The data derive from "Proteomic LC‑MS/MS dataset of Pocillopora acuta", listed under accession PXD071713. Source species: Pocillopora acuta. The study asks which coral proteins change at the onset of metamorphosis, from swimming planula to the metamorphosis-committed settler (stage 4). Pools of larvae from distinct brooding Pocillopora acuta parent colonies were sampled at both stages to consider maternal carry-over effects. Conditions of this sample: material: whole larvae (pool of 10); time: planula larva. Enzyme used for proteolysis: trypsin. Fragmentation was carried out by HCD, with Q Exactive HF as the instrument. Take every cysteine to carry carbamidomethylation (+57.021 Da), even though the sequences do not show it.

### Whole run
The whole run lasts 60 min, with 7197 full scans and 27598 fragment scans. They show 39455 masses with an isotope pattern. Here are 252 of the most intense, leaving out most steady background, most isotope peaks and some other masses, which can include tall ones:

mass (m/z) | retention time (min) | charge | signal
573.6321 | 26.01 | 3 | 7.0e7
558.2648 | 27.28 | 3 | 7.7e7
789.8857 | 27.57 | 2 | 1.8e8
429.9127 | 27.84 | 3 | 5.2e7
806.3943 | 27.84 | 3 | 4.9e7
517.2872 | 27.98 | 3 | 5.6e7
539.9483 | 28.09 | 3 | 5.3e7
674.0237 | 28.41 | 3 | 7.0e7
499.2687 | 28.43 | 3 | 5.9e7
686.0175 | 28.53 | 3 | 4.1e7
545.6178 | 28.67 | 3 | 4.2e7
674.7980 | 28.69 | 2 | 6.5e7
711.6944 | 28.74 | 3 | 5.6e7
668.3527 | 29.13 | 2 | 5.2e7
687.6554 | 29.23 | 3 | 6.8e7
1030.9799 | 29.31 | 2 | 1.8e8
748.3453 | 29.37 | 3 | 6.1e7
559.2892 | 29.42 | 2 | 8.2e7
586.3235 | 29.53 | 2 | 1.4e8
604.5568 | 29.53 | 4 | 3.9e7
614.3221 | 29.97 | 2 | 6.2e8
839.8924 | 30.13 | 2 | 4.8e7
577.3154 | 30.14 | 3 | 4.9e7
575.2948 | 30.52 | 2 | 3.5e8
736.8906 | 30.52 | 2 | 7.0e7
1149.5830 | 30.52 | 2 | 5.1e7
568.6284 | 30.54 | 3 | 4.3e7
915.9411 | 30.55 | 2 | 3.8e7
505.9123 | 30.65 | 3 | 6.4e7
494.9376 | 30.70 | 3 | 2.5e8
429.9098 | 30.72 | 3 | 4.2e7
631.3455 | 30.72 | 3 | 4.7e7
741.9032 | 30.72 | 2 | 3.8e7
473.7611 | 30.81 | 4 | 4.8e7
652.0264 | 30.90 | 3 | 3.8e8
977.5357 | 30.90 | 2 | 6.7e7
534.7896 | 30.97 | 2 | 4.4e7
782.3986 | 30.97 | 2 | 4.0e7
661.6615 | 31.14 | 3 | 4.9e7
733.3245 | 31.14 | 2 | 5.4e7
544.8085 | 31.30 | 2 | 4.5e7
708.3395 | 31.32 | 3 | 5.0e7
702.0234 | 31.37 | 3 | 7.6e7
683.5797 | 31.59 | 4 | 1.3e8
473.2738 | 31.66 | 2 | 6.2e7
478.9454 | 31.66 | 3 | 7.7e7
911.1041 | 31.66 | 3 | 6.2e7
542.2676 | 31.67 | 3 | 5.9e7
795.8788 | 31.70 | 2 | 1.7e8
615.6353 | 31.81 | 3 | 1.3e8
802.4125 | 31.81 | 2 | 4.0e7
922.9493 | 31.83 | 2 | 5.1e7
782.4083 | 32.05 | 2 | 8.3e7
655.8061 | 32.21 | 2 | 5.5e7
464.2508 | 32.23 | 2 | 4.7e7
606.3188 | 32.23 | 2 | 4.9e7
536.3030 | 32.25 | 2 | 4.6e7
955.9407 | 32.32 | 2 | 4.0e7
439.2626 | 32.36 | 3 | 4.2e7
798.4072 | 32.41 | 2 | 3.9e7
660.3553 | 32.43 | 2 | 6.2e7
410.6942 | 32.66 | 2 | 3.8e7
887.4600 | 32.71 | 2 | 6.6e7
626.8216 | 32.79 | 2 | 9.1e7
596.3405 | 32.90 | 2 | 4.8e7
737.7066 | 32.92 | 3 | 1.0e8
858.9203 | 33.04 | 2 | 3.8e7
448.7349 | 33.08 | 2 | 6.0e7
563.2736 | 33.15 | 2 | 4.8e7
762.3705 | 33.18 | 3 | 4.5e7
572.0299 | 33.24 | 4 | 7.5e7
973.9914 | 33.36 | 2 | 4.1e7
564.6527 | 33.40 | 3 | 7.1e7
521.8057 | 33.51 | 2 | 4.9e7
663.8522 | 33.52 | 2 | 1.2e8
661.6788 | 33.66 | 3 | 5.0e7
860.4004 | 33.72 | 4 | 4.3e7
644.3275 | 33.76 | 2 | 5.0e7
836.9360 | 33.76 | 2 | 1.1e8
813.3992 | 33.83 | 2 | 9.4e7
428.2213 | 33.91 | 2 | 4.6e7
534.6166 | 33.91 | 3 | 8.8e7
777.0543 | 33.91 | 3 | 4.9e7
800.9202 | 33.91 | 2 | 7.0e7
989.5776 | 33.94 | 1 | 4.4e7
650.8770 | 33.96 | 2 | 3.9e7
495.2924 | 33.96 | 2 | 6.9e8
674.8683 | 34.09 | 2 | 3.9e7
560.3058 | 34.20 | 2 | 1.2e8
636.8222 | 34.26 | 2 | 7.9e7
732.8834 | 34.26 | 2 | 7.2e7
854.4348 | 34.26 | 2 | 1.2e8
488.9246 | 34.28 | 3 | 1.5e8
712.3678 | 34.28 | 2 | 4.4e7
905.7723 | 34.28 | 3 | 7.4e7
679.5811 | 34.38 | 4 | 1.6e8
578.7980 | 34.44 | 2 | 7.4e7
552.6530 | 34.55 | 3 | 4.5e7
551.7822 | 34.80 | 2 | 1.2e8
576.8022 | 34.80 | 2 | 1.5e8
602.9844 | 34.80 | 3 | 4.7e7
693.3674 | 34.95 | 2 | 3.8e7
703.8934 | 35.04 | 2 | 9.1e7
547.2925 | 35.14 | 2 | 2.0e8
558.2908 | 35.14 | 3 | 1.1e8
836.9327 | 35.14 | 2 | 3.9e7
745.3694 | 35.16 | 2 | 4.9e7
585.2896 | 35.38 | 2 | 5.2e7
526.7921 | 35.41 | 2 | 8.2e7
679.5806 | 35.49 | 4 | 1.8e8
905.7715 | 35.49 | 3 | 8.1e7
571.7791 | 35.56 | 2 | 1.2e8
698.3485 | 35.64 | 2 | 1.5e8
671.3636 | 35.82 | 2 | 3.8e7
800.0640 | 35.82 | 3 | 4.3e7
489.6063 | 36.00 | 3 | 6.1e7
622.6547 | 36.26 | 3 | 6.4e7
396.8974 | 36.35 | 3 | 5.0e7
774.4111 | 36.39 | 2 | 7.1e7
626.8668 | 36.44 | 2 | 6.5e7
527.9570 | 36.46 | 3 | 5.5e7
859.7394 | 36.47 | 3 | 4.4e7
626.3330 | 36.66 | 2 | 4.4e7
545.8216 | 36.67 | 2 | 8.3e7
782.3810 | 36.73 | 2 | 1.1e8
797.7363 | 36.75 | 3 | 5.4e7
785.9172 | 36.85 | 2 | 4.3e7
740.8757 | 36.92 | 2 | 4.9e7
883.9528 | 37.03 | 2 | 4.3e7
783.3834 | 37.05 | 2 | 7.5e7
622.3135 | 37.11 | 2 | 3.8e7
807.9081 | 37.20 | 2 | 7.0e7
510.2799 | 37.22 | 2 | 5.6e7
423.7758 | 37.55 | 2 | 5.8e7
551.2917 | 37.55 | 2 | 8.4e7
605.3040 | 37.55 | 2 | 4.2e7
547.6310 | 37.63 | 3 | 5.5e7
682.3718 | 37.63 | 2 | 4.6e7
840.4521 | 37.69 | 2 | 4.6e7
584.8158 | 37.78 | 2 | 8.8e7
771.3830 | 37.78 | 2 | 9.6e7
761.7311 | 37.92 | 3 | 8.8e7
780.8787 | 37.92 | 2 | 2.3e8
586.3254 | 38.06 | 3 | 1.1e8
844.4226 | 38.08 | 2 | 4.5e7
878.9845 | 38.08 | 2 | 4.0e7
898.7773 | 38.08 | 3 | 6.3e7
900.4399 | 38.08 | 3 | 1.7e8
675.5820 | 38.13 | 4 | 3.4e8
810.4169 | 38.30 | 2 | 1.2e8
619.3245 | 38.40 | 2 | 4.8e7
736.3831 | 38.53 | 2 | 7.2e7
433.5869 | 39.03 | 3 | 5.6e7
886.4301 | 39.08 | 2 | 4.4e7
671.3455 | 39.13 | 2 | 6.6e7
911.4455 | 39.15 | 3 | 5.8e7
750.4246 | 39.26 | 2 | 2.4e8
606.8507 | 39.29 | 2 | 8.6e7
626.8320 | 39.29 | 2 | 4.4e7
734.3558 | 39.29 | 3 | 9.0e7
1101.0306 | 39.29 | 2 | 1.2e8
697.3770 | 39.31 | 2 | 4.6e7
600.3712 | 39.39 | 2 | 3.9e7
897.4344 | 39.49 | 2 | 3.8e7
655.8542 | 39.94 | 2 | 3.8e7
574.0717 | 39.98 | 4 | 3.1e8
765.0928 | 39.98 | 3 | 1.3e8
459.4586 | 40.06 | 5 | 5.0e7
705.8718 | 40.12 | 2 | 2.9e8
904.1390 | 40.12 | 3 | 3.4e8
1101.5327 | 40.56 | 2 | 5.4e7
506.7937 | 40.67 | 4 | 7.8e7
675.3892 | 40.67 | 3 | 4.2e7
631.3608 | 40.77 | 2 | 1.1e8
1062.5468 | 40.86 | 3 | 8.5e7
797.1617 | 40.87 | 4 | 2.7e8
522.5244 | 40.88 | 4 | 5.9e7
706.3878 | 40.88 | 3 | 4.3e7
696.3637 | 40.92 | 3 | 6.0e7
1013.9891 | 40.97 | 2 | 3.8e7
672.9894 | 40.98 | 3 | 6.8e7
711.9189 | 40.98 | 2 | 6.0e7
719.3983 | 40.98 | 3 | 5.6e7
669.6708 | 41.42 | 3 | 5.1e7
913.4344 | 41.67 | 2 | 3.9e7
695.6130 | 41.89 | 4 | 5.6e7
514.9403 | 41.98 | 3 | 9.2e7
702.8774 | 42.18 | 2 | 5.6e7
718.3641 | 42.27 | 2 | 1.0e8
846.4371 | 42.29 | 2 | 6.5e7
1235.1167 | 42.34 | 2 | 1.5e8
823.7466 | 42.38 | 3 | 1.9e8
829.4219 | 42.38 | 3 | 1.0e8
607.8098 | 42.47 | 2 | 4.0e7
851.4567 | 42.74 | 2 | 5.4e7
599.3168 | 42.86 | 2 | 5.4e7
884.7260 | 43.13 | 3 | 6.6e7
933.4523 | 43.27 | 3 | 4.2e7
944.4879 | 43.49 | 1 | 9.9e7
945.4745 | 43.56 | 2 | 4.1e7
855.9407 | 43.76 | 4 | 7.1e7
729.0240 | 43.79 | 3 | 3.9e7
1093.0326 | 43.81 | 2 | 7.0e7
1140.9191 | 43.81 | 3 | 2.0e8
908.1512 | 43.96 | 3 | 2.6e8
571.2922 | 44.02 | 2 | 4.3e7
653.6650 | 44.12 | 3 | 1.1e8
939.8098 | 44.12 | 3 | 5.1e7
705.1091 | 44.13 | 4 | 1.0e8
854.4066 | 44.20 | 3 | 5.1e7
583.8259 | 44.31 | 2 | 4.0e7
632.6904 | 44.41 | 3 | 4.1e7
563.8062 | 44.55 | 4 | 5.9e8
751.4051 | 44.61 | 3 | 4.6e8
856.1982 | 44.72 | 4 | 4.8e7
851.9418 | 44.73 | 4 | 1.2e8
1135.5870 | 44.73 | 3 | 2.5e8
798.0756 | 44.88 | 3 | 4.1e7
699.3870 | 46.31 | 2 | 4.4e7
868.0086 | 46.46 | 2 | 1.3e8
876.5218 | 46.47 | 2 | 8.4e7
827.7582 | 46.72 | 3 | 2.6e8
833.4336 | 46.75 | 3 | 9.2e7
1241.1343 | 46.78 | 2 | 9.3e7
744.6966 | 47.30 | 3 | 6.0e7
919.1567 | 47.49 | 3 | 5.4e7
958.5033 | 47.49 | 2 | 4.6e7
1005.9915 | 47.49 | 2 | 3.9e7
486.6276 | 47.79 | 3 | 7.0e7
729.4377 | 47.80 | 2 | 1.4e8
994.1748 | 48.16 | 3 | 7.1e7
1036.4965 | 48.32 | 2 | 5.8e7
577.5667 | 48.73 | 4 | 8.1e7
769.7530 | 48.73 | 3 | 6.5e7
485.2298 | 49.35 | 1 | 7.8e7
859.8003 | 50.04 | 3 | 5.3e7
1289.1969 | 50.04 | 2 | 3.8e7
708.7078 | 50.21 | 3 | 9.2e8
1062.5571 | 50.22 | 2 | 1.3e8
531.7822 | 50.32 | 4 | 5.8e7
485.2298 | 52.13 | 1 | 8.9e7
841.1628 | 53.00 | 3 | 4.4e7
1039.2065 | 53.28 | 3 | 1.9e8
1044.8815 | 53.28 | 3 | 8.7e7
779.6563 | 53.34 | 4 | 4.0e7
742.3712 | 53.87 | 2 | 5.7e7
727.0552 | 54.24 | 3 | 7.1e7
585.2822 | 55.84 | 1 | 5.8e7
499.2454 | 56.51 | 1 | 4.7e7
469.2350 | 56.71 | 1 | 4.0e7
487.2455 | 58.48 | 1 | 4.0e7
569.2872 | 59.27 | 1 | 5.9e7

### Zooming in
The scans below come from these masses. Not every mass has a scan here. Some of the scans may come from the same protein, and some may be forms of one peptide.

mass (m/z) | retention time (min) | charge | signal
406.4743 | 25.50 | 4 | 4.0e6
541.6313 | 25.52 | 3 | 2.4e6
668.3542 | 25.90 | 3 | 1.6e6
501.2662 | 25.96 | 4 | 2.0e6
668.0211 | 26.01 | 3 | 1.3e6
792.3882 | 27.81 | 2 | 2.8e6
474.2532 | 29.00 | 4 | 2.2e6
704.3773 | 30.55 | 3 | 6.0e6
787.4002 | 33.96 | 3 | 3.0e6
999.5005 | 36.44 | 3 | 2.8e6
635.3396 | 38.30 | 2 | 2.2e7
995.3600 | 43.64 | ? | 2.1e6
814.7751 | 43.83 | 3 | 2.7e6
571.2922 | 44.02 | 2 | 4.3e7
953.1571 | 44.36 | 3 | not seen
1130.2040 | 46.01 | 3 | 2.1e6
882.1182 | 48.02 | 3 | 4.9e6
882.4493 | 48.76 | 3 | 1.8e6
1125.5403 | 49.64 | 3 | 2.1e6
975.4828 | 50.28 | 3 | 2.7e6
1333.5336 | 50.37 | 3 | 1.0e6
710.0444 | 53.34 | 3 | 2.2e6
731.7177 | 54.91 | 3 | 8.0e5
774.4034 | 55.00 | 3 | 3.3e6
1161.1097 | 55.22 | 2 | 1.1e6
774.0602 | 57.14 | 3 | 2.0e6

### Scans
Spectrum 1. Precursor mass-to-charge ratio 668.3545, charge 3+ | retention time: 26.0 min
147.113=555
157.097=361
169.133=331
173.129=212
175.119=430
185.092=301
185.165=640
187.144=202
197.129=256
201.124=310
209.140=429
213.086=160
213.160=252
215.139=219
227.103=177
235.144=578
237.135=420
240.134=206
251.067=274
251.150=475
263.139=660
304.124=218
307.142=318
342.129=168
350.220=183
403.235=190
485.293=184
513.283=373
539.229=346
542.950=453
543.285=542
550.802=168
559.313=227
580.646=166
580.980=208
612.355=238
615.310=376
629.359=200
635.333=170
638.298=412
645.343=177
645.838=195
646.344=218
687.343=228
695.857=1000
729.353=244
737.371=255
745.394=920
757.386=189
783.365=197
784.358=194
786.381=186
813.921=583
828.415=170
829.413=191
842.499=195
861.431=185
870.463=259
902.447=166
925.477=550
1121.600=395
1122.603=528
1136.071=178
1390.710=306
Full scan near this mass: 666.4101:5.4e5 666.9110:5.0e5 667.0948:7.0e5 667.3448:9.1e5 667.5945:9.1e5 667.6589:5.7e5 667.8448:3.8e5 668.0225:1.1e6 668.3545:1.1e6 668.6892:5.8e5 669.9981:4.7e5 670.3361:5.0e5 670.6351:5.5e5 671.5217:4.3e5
Peak annotations: {"147.113": "y1 +K", "629.359": "y6", "559.313": "y10^2", "645.343": "y12^2 +GD", "1390.710": "y13 +T", "695.857": "y13^2", "745.394": "y14^2 +V", "813.921": "y15^2 +H", "542.950": "y15^3", "870.463": "y16^2 +L", "580.646": "y16^3", "263.139": "b2 +VY", "513.283": "b4 +LH", "612.355": "b5 +V", "687.343": "b12^2", "550.802": "y10-NH3^2", "235.144": "a2", "350.220": "internal LHV", "543.285": "y15^3 M+1", "580.980": "y16^3 M+1"}
Hits:
1. VYLHVTGDQFGRPISGQK at M+1 (confidence 99%)
Source protein: MIR domain-containing protein (pdam_00018349, A0A3M6ULA0, Pocillopora damicornis)

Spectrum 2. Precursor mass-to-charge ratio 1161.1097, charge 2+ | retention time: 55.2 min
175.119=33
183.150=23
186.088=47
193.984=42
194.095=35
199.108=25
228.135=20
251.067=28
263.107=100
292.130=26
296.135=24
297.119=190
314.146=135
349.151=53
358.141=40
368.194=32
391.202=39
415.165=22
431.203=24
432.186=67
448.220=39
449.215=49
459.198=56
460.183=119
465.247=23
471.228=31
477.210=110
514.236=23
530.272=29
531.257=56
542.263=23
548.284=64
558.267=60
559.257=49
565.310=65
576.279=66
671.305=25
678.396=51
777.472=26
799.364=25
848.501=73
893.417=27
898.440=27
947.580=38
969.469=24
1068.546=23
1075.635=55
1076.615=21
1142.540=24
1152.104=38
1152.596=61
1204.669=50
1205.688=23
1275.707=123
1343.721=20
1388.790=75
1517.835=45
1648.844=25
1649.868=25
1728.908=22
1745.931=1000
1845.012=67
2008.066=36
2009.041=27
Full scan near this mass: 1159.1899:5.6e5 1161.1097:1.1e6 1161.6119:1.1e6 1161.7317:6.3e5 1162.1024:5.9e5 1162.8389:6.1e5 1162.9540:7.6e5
Peak annotations: {"175.119": "y1 +R", "565.310": "y5", "678.396": "y6 +I", "777.472": "y7 +V", "848.501": "y8 +A", "947.580": "y9 +V", "1075.635": "y10 +Q", "1204.669": "y11 +E", "1275.707": "y12 +A", "1388.790": "y13 +I", "1517.835": "y14 +E", "1745.931": "y16 +PM", "1845.012": "y17 +V", "2008.066": "y18 +Y", "186.088": "b2 +QG", "314.146": "b3 +Q", "477.210": "b4 +Y", "576.279": "b5 +V", "548.284": "y5-NH3", "1728.908": "y16-NH3", "296.135": "b3-H2O", "297.119": "b3-NH3", "459.198": "b4-H2O", "460.183": "b4-NH3", "558.267": "b5-H2O", "559.257": "b5-NH3", "449.215": "a4", "1152.104": "p-H2O^2", "1152.596": "p-NH3^2", "228.135": "internal QV", "292.130": "internal QY", "349.151": "internal GQY", "358.141": "internal PME", "448.220": "internal GQYV", "471.228": "internal PMEI", "542.263": "internal PMEIA", "671.305": "internal PMEIAE"}
Hits:
1. QGQYVPMEIAEQVAVIYAGVR (confidence 90%)
Source protein: ATP synthase subunit alpha (PMEA_00011103, A0AAU9VMV7, Pocillopora meandrina)

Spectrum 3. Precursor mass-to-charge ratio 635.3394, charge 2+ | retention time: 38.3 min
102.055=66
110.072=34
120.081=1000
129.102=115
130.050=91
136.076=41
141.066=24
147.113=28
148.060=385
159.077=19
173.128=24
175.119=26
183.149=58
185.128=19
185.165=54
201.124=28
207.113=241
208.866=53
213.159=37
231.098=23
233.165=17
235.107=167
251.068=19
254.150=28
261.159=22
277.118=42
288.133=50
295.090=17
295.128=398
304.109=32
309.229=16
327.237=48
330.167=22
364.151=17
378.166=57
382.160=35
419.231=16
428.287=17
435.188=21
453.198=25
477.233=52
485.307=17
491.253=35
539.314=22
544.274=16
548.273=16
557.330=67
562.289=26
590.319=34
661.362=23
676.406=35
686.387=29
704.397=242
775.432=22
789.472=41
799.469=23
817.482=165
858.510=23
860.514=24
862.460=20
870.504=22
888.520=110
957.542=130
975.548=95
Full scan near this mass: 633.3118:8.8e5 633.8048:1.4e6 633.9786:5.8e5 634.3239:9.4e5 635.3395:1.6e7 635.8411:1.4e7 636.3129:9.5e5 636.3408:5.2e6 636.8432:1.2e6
Peak annotations: {"148.060": "y1 +E", "295.128": "y2 +F", "382.160": "y3 +S", "453.198": "y4 +A", "327.237": "b3 +KVV", "428.287": "b4 +T", "557.330": "b5 +E", "704.397": "b6 +F", "817.482": "b7 +I", "888.520": "b8 +A", "975.548": "b9 +S", "130.050": "y1-H2O", "277.118": "y2-H2O", "364.151": "y3-H2O", "435.188": "y4-H2O", "548.273": "y5-H2O", "309.229": "b3-H2O", "539.314": "b5-H2O", "686.387": "b6-H2O", "799.469": "b7-H2O", "870.504": "b8-H2O", "957.542": "b9-H2O", "676.406": "a6", "141.066": "internal AS-H2O", "159.077": "internal AS", "173.128": "internal VT-CO", "185.128": "internal IA", "201.124": "internal VT", "207.113": "internal SF-CO", "231.098": "internal TE", "233.165": "internal FI-CO", "235.107": "internal SF", "261.159": "internal FI", "330.167": "internal VTE", "378.166": "internal TEF", "419.231": "internal FIAS", "477.233": "internal VTEF", "491.253": "internal TEFI", "102.055": "immonium E", "120.081": "immonium F"}
Hits:
1. KVVTEFIASFE (confidence 99%)
Source protein: ATP synthase subunit alpha (PMEA_00011103, A0AAU9VMV7, Pocillopora meandrina)

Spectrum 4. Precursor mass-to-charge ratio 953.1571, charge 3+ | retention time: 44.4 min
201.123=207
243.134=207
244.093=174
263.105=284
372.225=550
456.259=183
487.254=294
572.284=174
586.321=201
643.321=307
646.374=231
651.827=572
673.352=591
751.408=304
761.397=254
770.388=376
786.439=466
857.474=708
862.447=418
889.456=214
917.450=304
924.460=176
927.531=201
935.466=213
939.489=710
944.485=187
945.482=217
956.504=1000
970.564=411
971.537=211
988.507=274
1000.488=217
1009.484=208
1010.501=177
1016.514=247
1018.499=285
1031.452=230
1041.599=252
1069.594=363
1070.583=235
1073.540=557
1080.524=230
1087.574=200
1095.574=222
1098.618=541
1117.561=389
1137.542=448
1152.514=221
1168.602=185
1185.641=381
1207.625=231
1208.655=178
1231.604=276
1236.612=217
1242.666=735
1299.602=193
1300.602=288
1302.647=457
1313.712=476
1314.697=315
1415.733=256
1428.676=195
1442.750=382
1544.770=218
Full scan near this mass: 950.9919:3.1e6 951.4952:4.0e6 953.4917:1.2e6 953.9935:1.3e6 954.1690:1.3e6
Peak annotations: {"372.225": "y4", "487.254": "y5 +D", "586.321": "y6 +V", "673.352": "y7 +S", "786.439": "y8 +L", "857.474": "y9 +A", "970.564": "y10 +L", "1041.599": "y11 +A", "1098.618": "y12 +G", "1185.641": "y13 +S", "1242.666": "y14 +G", "1313.712": "y15 +A", "1442.750": "y16 +E", "770.388": "b8", "917.450": "b9 +F", "1018.499": "b10 +T", "1117.561": "b11 +V", "1231.604": "b12 +N", "1302.647": "b13 +A", "651.827": "b13^2", "1415.733": "b14 +L", "1544.770": "b15 +E", "201.123": "y2-NH3", "862.447": "y19-NH3^2", "1000.488": "b10-H2O", "643.321": "b13-NH3^2", "935.466": "b20-H2O^2", "889.456": "a9", "243.134": "internal LE"}
Hits:
1. GRVGEAAEFTVNALEAGSGALALSVDGPAK (confidence 99%)
Source protein: Calponin-homology (CH) domain-containing protein (PMEA_00004799, A0AAU9WHX4, Pocillopora meandrina)

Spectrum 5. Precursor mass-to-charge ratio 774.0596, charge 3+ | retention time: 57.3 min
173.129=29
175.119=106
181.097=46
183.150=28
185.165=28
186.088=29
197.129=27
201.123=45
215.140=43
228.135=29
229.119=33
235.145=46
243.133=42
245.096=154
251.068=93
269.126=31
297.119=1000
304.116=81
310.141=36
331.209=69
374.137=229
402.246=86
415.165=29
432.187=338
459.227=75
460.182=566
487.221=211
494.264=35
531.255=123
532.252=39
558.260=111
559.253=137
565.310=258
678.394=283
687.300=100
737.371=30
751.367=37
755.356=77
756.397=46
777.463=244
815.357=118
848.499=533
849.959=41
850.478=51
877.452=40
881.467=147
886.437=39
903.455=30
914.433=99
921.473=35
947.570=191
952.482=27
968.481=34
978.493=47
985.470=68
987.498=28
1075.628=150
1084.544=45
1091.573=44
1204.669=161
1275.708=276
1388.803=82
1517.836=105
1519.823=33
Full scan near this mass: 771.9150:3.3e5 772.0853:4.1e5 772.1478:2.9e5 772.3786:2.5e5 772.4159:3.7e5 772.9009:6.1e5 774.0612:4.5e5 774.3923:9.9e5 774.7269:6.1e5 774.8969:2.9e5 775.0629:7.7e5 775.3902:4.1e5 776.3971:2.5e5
Against scan 2, this peptide measures about 1.05 Da lighter. Recurring here: that scan's y7, y8, y9, y10, y11, y12, y13 and y14.
Peak annotations: {"175.119": "y1 +R", "331.209": "y3 +GV", "402.246": "y4 +A", "565.310": "y5 +Y", "678.394": "y6 +I", "777.463": "y7 +V", "848.499": "y8 +A", "947.570": "y9 +V", "1075.628": "y10 +Q", "1204.669": "y11 +E", "1275.708": "y12 +A", "1388.803": "y13 +I", "1517.836": "y14 +E", "881.467": "y16^2 +PM(ox)", "297.119": "b3 +(pyro)-QGQ", "460.182": "b4 +Y", "559.253": "b5 +V", "269.126": "a3", "432.187": "a4", "531.255": "a5", "186.088": "internal GQ", "197.129": "internal VP", "215.140": "internal EI-CO", "228.135": "internal QV", "243.133": "internal EI", "245.096": "internal PM(ox)", "374.137": "internal PM(ox)E", "487.221": "internal PM(ox)EI", "558.260": "internal PM(ox)EIA", "687.300": "internal PM(ox)EIAE"}
Hits:
1. (pyro)-QGQYVPM(ox)EIAEQVAVIYAGVR (confidence 99%)
Source protein: ATP synthase subunit alpha (PMEA_00011103, A0AAU9VMV7, Pocillopora meandrina)

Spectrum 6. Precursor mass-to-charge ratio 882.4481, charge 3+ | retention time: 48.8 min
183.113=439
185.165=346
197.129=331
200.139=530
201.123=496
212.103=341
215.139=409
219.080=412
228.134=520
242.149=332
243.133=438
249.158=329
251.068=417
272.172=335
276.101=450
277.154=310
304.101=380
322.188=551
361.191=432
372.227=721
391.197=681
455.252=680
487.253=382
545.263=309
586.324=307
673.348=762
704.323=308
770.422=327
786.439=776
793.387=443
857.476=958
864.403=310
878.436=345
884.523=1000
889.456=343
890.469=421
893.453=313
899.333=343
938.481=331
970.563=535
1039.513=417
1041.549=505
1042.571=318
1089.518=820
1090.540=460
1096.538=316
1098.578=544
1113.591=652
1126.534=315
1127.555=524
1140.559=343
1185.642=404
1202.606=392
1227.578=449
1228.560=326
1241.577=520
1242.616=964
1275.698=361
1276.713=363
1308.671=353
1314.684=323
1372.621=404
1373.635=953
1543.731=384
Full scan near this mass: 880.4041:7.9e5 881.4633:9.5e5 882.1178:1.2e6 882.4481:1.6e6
Peak annotations: -
Hits: no peptide assigned

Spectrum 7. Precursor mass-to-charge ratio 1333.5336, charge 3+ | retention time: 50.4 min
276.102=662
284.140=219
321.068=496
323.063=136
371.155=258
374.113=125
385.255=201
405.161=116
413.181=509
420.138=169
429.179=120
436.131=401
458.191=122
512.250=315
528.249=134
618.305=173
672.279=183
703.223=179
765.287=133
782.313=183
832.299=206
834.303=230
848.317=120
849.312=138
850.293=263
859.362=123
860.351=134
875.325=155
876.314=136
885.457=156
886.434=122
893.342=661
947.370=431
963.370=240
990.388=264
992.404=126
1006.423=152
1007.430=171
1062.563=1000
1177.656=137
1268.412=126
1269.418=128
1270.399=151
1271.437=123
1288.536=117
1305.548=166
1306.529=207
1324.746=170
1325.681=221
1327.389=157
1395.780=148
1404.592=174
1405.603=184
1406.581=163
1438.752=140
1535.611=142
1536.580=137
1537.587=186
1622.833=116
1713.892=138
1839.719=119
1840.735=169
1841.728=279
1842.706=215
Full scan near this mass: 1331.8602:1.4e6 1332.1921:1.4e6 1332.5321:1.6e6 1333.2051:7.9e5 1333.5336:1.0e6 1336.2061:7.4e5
Peak annotations: -
Hits: no confident match

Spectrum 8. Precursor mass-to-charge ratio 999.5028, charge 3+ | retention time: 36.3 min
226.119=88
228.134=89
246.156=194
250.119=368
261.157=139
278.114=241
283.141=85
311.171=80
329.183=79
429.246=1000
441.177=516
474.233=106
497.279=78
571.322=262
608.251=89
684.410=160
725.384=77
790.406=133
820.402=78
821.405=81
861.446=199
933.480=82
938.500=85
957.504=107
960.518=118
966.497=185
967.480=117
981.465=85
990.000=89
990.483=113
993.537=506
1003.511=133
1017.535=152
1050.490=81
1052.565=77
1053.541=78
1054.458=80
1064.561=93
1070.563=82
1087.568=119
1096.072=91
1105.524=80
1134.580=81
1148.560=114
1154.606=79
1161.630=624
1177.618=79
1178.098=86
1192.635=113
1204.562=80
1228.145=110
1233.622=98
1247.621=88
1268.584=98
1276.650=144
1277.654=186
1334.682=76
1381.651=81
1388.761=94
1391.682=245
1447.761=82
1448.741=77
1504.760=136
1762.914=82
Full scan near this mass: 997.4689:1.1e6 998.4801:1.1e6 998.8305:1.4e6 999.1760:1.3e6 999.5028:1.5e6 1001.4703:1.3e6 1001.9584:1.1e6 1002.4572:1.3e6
Peak annotations: -
Hits: unknown

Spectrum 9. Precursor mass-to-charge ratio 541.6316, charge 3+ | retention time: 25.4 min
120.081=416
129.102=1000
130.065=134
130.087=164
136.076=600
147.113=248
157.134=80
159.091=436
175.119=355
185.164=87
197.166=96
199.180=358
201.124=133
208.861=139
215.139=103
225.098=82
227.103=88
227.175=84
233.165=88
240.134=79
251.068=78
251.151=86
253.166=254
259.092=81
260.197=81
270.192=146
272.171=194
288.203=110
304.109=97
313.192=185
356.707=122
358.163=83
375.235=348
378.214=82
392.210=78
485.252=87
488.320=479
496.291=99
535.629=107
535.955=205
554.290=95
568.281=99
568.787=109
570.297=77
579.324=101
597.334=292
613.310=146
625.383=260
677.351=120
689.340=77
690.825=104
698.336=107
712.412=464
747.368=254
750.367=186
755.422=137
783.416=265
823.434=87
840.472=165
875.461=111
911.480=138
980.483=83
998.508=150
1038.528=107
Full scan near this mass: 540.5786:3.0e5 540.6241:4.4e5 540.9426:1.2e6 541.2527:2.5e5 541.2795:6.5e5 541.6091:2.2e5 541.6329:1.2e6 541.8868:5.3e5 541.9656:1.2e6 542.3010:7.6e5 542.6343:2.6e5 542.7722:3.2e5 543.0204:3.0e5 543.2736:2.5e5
Peak annotations: {"175.119": "y1 +R", "288.203": "y2 +L", "375.235": "y3 +S", "488.320": "y4 +I", "625.383": "y5 +H", "313.192": "y5^2", "712.412": "y6 +S", "356.707": "y6^2", "840.472": "y7 +Q", "677.351": "y11^2", "270.192": "b2 +IR", "496.291": "b4 +PE", "597.334": "b5 +T", "783.416": "b6 +W", "392.210": "b6^2", "911.480": "b7 +Q", "998.508": "b8 +S", "568.281": "b9^2 +H", "823.434": "y7-NH3", "253.166": "b2-NH3", "240.134": "b4-NH3^2", "579.324": "b5-H2O", "980.483": "b8-H2O", "755.422": "a6", "535.629": "p-H2O^3", "535.955": "p-NH3^3", "201.124": "internal IS", "225.098": "internal SH", "227.103": "internal PE", "251.151": "internal HI", "159.091": "immonium W", "568.787": "b9^2 M+1"}
Hits:
1. IRPETWQSHISLR (confidence 99%)
Source protein: F5/8 type C domain-containing protein (pdam_00025436, A0A3M6T7X8, Pocillopora damicornis)

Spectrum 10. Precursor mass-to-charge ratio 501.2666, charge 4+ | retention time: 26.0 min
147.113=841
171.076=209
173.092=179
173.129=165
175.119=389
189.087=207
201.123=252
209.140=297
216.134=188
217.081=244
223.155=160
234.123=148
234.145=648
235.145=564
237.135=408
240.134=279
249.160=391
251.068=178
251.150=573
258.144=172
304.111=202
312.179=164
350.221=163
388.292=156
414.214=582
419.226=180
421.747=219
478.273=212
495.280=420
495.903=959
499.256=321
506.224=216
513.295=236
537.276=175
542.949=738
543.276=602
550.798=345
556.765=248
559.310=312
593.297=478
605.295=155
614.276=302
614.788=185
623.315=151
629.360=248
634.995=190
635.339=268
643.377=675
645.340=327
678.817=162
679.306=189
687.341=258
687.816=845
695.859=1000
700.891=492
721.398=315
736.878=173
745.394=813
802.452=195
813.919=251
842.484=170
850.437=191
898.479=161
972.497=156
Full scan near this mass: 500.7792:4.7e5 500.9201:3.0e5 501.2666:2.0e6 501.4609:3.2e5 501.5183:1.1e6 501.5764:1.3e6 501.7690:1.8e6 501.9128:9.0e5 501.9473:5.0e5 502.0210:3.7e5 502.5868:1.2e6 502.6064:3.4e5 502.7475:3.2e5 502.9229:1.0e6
Peak annotations: {"147.113": "y1 +K", "419.226": "y4 +SGQ", "629.360": "y6 +PI", "842.484": "y8 +GR", "421.747": "y8^2", "495.280": "y9^2 +F", "559.310": "y10^2 +Q", "645.340": "y12^2 +GD", "695.859": "y13^2 +T", "745.394": "y14^2 +V", "813.919": "y15^2 +H", "542.949": "y15^3", "634.995": "y17^3 +YL", "258.144": "y2-NH3", "550.798": "y10-NH3^2", "736.878": "y14-NH3^2", "235.145": "a2", "350.221": "internal LHV", "414.214": "internal YLH"}
Hits:
1. VYLHVTGDQFGRPISGQK (confidence 99%)
Source protein: MIR domain-containing protein (pdam_00018349, A0A3M6ULA0, Pocillopora damicornis)
Probably mixed in: KFDDFEKDMISK, 3+, precursor 501.58. Ions: y2 234.145, y4 478.273, b4 506.224, y5 593.297, y7 850.437

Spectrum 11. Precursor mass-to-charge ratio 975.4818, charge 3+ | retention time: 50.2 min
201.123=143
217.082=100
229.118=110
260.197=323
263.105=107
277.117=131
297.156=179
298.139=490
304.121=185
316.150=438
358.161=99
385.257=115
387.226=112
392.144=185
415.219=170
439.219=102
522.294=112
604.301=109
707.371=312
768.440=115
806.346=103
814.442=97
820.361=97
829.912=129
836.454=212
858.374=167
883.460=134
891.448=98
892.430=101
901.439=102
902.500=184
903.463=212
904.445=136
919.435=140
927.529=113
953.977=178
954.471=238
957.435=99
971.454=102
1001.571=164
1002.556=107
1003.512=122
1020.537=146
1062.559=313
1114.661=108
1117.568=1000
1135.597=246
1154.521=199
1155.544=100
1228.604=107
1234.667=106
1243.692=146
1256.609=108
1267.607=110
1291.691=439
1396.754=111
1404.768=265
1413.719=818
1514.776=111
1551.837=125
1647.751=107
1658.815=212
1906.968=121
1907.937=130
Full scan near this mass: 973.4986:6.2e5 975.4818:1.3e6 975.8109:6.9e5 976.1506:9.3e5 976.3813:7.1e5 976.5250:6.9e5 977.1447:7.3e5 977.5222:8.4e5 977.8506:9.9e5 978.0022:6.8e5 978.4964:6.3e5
Peak annotations: {"260.197": "y2 +LK", "522.294": "y4 +FD", "768.440": "y6 +FV", "883.460": "y7 +D", "1117.568": "y9 +PH", "1413.719": "y12 +PAQ", "707.371": "y12^2", "1514.776": "y13 +T", "1658.815": "y15 +GS", "829.912": "y15^2", "903.463": "y16^2 +F", "1906.968": "y17 +T", "953.977": "y17^2", "1003.512": "y18^2 +V", "316.150": "b3 +VSE", "415.219": "b4 +V", "806.346": "b7 +FED", "919.435": "b8 +L", "1228.604": "y10-NH3", "298.139": "b3-H2O", "901.439": "b8-H2O", "387.226": "a4", "891.448": "a8", "201.123": "internal VT", "217.082": "internal SE", "229.118": "internal EV", "263.105": "internal DF", "277.117": "internal FE", "297.156": "internal PAQ", "358.161": "internal EDL", "392.144": "internal FED", "954.471": "y17^2 M+1"}
Hits:
1. VSEVFEDLVTFGSTPAQPHDFVFDLK (confidence 99%)
Source protein: Calponin-homology (CH) domain-containing protein (PMEA_00004799, A0AAU9WHX4, Pocillopora meandrina)

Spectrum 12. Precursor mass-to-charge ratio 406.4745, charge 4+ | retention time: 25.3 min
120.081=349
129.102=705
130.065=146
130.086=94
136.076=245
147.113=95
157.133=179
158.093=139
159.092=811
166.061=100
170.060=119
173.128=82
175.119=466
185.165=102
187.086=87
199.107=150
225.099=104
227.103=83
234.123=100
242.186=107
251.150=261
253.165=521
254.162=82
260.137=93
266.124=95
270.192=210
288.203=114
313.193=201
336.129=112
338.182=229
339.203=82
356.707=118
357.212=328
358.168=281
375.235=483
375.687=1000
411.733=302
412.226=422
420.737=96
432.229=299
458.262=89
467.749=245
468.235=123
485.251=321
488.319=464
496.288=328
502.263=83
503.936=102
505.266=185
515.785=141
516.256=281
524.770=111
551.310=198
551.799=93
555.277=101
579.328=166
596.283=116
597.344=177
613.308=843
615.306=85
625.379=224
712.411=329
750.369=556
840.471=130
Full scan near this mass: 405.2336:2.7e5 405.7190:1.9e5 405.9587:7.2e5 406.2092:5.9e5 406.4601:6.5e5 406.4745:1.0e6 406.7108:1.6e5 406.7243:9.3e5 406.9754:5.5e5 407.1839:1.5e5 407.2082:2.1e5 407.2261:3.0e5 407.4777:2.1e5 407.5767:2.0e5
Same neutral mass as scan 9, at another charge and at about the same time. Shared peaks include that scan's y2, y3, y4, y5, y5^2, y6, y6^2 and y7.
Peak annotations: {"175.119": "y1 +R", "288.203": "y2 +L", "375.235": "y3 +S", "488.319": "y4 +I", "625.379": "y5 +H", "313.193": "y5^2", "712.411": "y6 +S", "356.707": "y6^2", "840.471": "y7 +Q", "420.737": "y7^2", "503.936": "y12^3", "270.192": "b2 +IR", "496.288": "b4 +PE", "158.093": "y1-NH3", "411.733": "y7-H2O^2", "412.226": "y7-NH3^2", "505.266": "y8-NH3^2", "253.165": "b2-NH3", "579.328": "b5-H2O", "338.182": "internal SHI", "159.092": "immonium W"}
Hits:
1. IRPETWQSHISLR (confidence 99%)
Source protein: F5/8 type C domain-containing protein (pdam_00025436, A0A3M6T7X8, Pocillopora damicornis)

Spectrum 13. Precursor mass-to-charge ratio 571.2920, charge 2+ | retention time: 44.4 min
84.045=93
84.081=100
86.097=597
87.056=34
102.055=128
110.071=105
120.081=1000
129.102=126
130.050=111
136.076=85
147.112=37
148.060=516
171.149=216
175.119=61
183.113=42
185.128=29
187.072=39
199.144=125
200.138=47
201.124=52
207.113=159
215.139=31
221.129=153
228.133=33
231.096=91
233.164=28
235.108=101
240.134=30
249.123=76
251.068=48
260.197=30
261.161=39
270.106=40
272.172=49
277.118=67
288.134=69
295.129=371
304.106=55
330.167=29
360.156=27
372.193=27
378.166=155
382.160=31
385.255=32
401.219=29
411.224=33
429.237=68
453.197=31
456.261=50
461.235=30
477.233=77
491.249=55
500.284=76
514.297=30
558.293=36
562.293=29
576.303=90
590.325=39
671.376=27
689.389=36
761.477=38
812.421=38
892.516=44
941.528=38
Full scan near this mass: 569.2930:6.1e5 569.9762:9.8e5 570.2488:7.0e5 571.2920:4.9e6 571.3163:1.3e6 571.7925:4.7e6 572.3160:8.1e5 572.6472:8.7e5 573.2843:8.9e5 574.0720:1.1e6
Compared with scan 3, this peptide measures about 128.09 Da lighter. Recurring here: that scan's y1, y2, y3 and y4. Shifted by that mass: scan 3's b3 to 199.144 (b2 here), b5 to 429.237 (b4 here), b6 to 576.303 (b5 here), b7 to 689.389 (b6 here).
Peak annotations: {"148.060": "y1 +E", "295.129": "y2 +F", "382.160": "y3 +S", "453.197": "y4 +A", "199.144": "b2 +VV", "429.237": "b4 +TE", "576.303": "b5 +F", "689.389": "b6 +I", "130.050": "y1-H2O", "277.118": "y2-H2O", "411.224": "b4-H2O", "558.293": "b5-H2O", "671.376": "b6-H2O", "171.149": "a2", "183.113": "internal VT-H2O", "185.128": "internal IA", "201.124": "internal VT", "207.113": "internal SF-CO", "231.096": "internal TE", "233.164": "internal FI-CO", "235.108": "internal SF", "261.161": "internal FI", "330.167": "internal VTE", "360.156": "internal TEF-H2O", "378.166": "internal TEF", "461.235": "internal EFIA", "477.233": "internal VTEF", "491.249": "internal TEFI", "84.045": "immonium E-H2O", "86.097": "immonium L/I", "102.055": "immonium E", "120.081": "immonium F"}
Hits:
1. VVTEFIASFE (confidence 99%)
Source protein: ATP synthase subunit alpha (PMEA_00011103, A0AAU9VMV7, Pocillopora meandrina)

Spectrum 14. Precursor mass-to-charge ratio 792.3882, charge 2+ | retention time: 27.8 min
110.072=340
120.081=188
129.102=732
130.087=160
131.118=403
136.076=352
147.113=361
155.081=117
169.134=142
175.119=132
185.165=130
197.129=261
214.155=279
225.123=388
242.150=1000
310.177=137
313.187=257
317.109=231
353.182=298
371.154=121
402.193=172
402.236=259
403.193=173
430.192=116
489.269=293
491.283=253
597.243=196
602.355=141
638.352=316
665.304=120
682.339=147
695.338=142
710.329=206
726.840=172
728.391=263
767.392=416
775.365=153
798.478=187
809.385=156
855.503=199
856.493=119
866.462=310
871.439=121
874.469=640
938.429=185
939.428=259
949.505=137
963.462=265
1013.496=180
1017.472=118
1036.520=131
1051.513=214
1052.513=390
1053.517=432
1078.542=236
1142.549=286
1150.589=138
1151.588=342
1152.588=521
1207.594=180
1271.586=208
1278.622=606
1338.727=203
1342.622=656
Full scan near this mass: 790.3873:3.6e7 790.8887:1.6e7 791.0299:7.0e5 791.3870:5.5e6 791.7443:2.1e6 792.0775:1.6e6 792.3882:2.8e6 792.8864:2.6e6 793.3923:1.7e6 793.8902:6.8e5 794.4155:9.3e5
Peak annotations: {"147.113": "y1 +K", "491.283": "y5", "638.352": "y6 +F", "767.392": "y7 +E", "866.462": "y8 +V", "1013.496": "y9 +M(ox)", "1142.549": "y10 +E", "1271.586": "y11 +E", "1342.622": "y12 +A", "242.150": "b2 +IQ", "313.187": "b3 +A", "129.102": "y1-H2O", "130.087": "y1-NH3", "949.505": "y9-CH4SO", "1078.542": "y10-CH4SO", "1207.594": "y11-CH4SO", "1278.622": "y12-CH4SO", "726.840": "y13-H2O^2", "225.123": "b2-NH3", "214.155": "a2", "120.081": "immonium F"}
Hits:
1. IQAEEM(ox)VEFSSGLK (confidence 99%)
Source protein: ATP synthase subunit alpha (PMEA_00011103, A0AAU9VMV7, Pocillopora meandrina)

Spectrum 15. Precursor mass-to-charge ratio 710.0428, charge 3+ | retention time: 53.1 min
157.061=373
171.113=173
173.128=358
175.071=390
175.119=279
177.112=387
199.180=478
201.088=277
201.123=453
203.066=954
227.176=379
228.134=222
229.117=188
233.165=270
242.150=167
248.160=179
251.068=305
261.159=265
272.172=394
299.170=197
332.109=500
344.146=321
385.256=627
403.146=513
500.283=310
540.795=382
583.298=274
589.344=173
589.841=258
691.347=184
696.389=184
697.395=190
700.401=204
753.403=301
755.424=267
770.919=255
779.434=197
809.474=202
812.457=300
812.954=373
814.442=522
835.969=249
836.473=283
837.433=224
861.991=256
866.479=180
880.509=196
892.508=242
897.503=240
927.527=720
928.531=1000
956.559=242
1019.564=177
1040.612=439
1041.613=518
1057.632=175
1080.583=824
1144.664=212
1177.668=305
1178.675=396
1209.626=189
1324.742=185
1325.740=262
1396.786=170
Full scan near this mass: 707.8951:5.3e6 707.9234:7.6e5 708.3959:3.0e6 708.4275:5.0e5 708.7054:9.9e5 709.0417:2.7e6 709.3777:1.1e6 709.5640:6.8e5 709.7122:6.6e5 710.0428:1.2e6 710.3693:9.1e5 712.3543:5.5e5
Peak annotations: {"755.424": "y6", "1080.583": "y9 +PDI", "540.795": "y9^2", "1209.626": "y10 +E", "201.123": "b2 +LS", "173.128": "a2"}
Hits:
1. LSLDDLFLEPDIFHLNPK at M+2 (confidence 60%)
Source protein: Choline/carnitine acyltransferase domain-containing protein (PMEA_00027946, A0AAU9XQX1, Pocillopora meandrina), if the peptide is right

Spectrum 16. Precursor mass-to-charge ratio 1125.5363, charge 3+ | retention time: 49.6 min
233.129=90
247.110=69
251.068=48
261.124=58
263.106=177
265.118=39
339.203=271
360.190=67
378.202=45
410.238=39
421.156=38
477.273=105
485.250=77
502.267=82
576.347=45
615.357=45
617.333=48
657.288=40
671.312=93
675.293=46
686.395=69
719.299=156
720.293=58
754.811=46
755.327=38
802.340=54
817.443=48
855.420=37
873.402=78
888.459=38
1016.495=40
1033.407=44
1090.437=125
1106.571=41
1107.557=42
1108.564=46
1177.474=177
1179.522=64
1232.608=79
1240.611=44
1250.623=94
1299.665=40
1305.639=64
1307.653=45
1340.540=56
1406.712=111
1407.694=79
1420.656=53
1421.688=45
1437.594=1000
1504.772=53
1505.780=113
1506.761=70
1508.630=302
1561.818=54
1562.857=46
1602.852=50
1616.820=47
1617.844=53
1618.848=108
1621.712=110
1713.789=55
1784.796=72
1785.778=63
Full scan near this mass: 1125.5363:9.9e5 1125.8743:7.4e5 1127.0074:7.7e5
Peak annotations: {"485.250": "y3 +YFR", "671.312": "y5 +GE", "802.340": "y6 +M", "873.402": "y7 +A", "1033.407": "y8 +C", "1090.437": "y9 +G", "1177.474": "y10 +S", "1340.540": "y11 +Y", "1437.594": "y12 +P", "719.299": "y12^2", "1508.630": "y13 +A", "754.811": "y13^2", "1621.712": "y14 +L", "1784.796": "y15 +Y", "265.118": "b2 +YT", "378.202": "b3 +I", "477.273": "b4 +V", "576.347": "b5 +V", "1108.564": "b11", "1250.623": "b13 +AA", "247.110": "b2-H2O", "360.190": "b3-H2O", "817.443": "b8-H2O", "1232.608": "b13-H2O", "233.129": "internal PY-CO", "261.124": "internal PY", "339.203": "internal PLQ", "410.238": "internal APLQ", "502.267": "internal PLQY"}
Hits:
1. YTIVVSATASDAAPLQYLAPYSGCAMGEYFR at M+2 (confidence 95%)
Source protein: ATP synthase subunit alpha (PMEA_00011103, A0AAU9VMV7, Pocillopora meandrina)

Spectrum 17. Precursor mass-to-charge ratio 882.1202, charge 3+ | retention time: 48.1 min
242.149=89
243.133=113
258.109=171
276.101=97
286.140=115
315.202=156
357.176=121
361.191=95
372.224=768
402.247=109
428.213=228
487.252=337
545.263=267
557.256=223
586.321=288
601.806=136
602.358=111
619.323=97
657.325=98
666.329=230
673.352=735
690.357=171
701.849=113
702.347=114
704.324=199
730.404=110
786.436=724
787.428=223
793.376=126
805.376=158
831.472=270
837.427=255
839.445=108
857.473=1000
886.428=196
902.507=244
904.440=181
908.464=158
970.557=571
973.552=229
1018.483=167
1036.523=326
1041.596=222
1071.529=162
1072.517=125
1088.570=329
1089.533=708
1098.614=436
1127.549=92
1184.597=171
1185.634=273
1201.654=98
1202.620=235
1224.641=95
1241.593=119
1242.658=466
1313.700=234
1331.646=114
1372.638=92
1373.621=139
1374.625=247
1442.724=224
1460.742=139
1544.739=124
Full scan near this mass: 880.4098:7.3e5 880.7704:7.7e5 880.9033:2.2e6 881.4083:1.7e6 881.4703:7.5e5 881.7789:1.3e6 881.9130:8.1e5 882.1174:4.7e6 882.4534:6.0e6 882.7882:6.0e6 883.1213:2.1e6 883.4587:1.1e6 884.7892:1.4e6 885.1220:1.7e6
Against scan 4, this peptide measures about 213.11 Da lighter. Shared peaks include that scan's y7, y8, y9, y10, y11, y12, y14 and y15. Shifted by that mass: that scan's b9 to 704.324 (b7 here), b10 to 805.376 (b8 here), b11 to 904.440 (b9 here), b12 to 1018.483 (b10 here), b15 to 1331.646 (b13 here).
Peak annotations: {"315.202": "y3 +PAK", "372.224": "y4 +G", "487.252": "y5 +D", "586.321": "y6 +V", "673.352": "y7 +S", "786.436": "y8 +L", "857.473": "y9 +A", "970.557": "y10 +L", "1041.596": "y11 +A", "1098.614": "y12 +G", "1242.658": "y14 +GS", "1313.700": "y15 +A", "286.140": "b3 +VGE", "357.176": "b4 +A", "428.213": "b5 +A", "557.256": "b6 +E", "704.324": "b7 +F", "805.376": "b8 +T", "904.440": "b9 +V", "1018.483": "b10 +N", "1331.646": "b13 +ALE", "886.428": "b9-H2O", "1184.597": "b12-H2O", "242.149": "internal GAL", "243.133": "internal LE", "258.109": "internal GEA"}
Hits:
1. VGEAAEFTVNALEAGSGALALSVDGPAK (confidence 99%)
Source protein: Calponin-homology (CH) domain-containing protein (PMEA_00004799, A0AAU9WHX4, Pocillopora meandrina)

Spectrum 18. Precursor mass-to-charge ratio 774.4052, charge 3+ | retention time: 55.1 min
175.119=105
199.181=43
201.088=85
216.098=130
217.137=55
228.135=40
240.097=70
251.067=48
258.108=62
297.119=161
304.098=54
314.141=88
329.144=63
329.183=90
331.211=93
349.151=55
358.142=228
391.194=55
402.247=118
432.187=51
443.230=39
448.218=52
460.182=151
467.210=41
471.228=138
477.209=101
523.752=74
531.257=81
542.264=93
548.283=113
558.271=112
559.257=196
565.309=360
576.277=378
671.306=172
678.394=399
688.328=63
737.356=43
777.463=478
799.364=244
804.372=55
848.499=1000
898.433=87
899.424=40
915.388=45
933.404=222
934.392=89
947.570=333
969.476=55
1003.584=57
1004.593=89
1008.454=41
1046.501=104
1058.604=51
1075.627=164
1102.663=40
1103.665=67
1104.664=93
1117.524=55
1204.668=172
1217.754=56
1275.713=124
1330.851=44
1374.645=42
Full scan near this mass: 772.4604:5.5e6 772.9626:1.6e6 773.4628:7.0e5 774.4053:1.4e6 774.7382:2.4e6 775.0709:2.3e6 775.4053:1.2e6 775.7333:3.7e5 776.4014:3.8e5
Same neutral mass as scan 2, in a different charge state and at about the same time. Shared peaks include scan 2's y5, y6, y7, y8, y9, y10, y11 and y12.
Peak annotations: {"175.119": "y1 +R", "331.211": "y3 +GV", "402.247": "y4 +A", "565.309": "y5 +Y", "678.394": "y6 +I", "777.463": "y7 +V", "848.499": "y8 +A", "947.570": "y9 +V", "1075.627": "y10 +Q", "1204.668": "y11 +E", "1275.713": "y12 +A", "477.209": "b4", "576.277": "b5 +V", "804.372": "b7 +PM", "933.404": "b8 +E", "1046.501": "b9 +I", "1117.524": "b10 +A", "1374.645": "b12 +EQ", "548.283": "y5-NH3", "1058.604": "y10-NH3", "297.119": "b3-NH3", "460.182": "b4-NH3", "558.271": "b5-H2O", "559.257": "b5-NH3", "201.088": "internal AE", "228.135": "internal QV", "240.097": "internal EQ-H2O", "258.108": "internal EQ", "329.144": "internal AEQ", "349.151": "internal GQY", "358.142": "internal PME", "448.218": "internal GQYV", "471.228": "internal PMEI", "542.264": "internal PMEIA", "671.306": "internal PMEIAE"}
Hits:
1. QGQYVPMEIAEQVAVIYAGVR (confidence 99%)
Source protein: ATP synthase subunit alpha (PMEA_00011103, A0AAU9VMV7, Pocillopora meandrina)

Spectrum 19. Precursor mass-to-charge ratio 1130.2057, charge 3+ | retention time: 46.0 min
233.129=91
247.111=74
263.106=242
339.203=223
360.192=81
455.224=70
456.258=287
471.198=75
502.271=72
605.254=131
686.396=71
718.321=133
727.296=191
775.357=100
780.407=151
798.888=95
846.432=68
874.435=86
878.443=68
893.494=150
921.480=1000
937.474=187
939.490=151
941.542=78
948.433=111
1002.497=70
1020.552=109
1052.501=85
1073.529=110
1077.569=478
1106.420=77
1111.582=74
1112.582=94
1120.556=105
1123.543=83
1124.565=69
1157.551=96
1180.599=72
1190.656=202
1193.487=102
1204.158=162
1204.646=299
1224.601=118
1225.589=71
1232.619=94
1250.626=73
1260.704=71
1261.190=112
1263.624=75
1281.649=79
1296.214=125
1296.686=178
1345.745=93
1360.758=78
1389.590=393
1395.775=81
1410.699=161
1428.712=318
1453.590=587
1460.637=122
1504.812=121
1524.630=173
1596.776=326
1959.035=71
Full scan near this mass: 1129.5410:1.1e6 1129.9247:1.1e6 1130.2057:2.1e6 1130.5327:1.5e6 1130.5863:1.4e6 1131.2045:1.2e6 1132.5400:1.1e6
Peak annotations: {"1106.420": "y9", "1193.487": "y10 +S", "1453.590": "y12 +PY", "727.296": "y12^2", "1524.630": "y13 +A", "1250.626": "b13", "1389.590": "y12-CH4SO", "1460.637": "y13-CH4SO", "247.111": "b2-H2O", "360.192": "b3-H2O", "1232.619": "b13-H2O"}
Hits:
1. YTIVVSATASDAAPLQYLAPYSGCAM(ox)GEYFR (confidence 60%)
Source protein: ATP synthase subunit alpha (PMEA_00011103, A0AAU9VMV7, Pocillopora meandrina), if the peptide is right

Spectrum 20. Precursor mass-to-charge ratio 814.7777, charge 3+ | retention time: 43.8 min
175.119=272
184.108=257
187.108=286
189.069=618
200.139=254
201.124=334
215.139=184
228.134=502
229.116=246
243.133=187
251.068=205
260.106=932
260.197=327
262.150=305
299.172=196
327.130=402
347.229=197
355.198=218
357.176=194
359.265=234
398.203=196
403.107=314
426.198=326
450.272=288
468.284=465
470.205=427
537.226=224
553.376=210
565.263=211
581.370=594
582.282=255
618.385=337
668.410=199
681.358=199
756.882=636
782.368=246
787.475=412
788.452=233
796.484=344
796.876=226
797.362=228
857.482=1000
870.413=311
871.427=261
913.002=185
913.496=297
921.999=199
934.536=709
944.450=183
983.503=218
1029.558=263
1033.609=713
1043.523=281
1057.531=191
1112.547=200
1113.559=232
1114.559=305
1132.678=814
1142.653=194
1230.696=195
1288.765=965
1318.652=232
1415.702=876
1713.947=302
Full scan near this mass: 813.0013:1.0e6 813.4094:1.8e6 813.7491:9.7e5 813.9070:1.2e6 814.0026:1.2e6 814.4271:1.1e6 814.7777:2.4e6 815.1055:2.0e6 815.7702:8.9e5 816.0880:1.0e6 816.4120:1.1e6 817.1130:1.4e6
Peak annotations: {"260.197": "y2 +IK", "787.475": "y7", "934.536": "y8 +F", "1033.609": "y9 +V", "1132.678": "y10 +V", "1288.765": "y12 +GV", "1713.947": "y16", "857.482": "y16^2", "921.999": "y17^2 +E", "189.069": "b2 +GM", "260.106": "b3 +A", "913.002": "y17-H2O^2", "913.496": "y17-NH3^2", "470.205": "b5-NH3", "299.172": "internal ALN", "327.130": "internal PDN", "357.176": "internal NLE", "426.198": "internal PDNV"}
Hits:
1. GMALNLEPDNVGVVVFGNDKLIK (confidence 90%)
Source protein: ATP synthase subunit alpha (PMEA_00011103, A0AAU9VMV7, Pocillopora meandrina)

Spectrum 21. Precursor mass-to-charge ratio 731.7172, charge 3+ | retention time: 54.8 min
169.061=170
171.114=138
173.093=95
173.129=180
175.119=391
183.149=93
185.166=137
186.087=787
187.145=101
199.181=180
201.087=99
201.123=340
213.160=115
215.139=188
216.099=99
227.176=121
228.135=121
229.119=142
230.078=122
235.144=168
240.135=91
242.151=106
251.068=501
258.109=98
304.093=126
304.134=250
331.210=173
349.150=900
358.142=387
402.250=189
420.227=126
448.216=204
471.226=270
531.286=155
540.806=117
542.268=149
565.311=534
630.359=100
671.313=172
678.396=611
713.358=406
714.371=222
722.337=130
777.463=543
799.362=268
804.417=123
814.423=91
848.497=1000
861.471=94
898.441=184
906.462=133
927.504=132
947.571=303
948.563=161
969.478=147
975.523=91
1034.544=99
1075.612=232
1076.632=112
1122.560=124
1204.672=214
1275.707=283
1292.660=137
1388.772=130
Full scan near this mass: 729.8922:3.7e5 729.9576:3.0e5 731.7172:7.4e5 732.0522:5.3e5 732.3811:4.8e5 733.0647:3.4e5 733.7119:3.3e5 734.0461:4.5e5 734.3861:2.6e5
Compared with scan 18, this peptide measures about 128.06 Da lighter. Recurring here: that scan's y5, y6, y7, y8, y9, y10, y11 and y12. Moved by the same mass: that scan's b4 to 349.150 (b3 here), b5 to 448.216 (b4 here).
Peak annotations: {"175.119": "y1 +R", "331.210": "y3 +GV", "402.250": "y4 +A", "565.311": "y5 +Y", "678.396": "y6 +I", "777.463": "y7 +V", "848.497": "y8 +A", "947.571": "y9 +V", "1075.612": "y10 +Q", "1204.672": "y11 +E", "1275.707": "y12 +A", "1388.772": "y13 +I", "186.087": "b2 +GQ", "349.150": "b3 +Y", "448.216": "b4 +V", "169.061": "b2-NH3", "420.227": "a4", "171.114": "internal VA", "173.093": "internal AE-CO", "185.166": "internal VI-CO", "201.087": "internal AE", "213.160": "internal VI", "228.135": "internal QV", "258.109": "internal EQ", "358.142": "internal PME", "471.226": "internal PMEI", "542.268": "internal PMEIA", "671.313": "internal PMEIAE"}
Hits:
1. GQYVPMEIAEQVAVIYAGVR (confidence 99%)
Source protein: ATP synthase subunit alpha (PMEA_00011103, A0AAU9VMV7, Pocillopora meandrina)

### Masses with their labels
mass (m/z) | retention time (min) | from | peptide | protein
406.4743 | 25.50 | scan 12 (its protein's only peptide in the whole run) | IRPETWQSHISLR | F5/8 type C domain-containing protein (A0A3M6T7X8) (rests on one peptide)
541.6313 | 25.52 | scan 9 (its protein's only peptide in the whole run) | IRPETWQSHISLR | F5/8 type C domain-containing protein (A0A3M6T7X8) (rests on one peptide)
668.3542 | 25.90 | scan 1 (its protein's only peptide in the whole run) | VYLHVTGDQFGRPISGQK at M+1 | MIR domain-containing protein (A0A3M6ULA0) (rests on one peptide)
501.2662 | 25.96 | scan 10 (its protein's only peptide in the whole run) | VYLHVTGDQFGRPISGQK | MIR domain-containing protein (A0A3M6ULA0) (rests on one peptide)
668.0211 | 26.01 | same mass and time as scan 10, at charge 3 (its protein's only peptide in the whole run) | VYLHVTGDQFGRPISGQK | MIR domain-containing protein (A0A3M6ULA0) (rests on one peptide)
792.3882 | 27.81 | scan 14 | IQAEEM(ox)VEFSSGLK | ATP synthase subunit alpha (A0AAU9VMV7)
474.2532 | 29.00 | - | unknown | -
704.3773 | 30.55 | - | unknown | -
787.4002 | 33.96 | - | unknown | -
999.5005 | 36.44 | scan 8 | unknown | -
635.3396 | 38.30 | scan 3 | KVVTEFIASFE | ATP synthase subunit alpha (A0AAU9VMV7)
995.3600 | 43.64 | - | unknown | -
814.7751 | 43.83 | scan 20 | GMALNLEPDNVGVVVFGNDKLIK | ATP synthase subunit alpha (A0AAU9VMV7)
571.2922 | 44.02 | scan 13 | VVTEFIASFE | ATP synthase subunit alpha (A0AAU9VMV7)
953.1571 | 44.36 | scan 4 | GRVGEAAEFTVNALEAGSGALALSVDGPAK | Calponin-homology (CH) domain-containing protein (A0AAU9WHX4)
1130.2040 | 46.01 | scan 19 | YTIVVSATASDAAPLQYLAPYSGCAM(ox)GEYFR (uncertain) | ATP synthase subunit alpha (A0AAU9VMV7), if the peptide is right
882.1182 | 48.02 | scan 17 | VGEAAEFTVNALEAGSGALALSVDGPAK | Calponin-homology (CH) domain-containing protein (A0AAU9WHX4)
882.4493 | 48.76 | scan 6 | unknown | -
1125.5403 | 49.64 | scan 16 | YTIVVSATASDAAPLQYLAPYSGCAMGEYFR at M+2 | ATP synthase subunit alpha (A0AAU9VMV7)
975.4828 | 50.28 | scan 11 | VSEVFEDLVTFGSTPAQPHDFVFDLK | Calponin-homology (CH) domain-containing protein (A0AAU9WHX4)
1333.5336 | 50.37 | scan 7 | unknown | -
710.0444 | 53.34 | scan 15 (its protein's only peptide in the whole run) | LSLDDLFLEPDIFHLNPK at M+2 (uncertain) | Choline/carnitine acyltransferase domain-containing protein (A0AAU9XQX1), if the peptide is right (rests on one peptide)
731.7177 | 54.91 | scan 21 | GQYVPMEIAEQVAVIYAGVR | ATP synthase subunit alpha (A0AAU9VMV7)
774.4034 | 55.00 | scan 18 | QGQYVPMEIAEQVAVIYAGVR | ATP synthase subunit alpha (A0AAU9VMV7)
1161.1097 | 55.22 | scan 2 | QGQYVPMEIAEQVAVIYAGVR | ATP synthase subunit alpha (A0AAU9VMV7)
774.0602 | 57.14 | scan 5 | (pyro)-QGQYVPM(ox)EIAEQVAVIYAGVR | ATP synthase subunit alpha (A0AAU9VMV7)

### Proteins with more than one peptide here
- Scans 2, 3, 5, 13, 14, 16, 18, 20 and 21: 7 peptides of ATP synthase subunit alpha (PMEA_00011103, A0AAU9VMV7, Pocillopora meandrina). These scans cover residues 90-126, 271-301, 473-493 and 542-552 of its 552 residues. Scan 19 may belong here too.
- Scans 4, 11 and 17: 3 peptides of Calponin-homology (CH) domain-containing protein (PMEA_00004799, A0AAU9WHX4, Pocillopora meandrina). These scans cover residues 2640-2665 and 2942-2971 of its 3118 residues.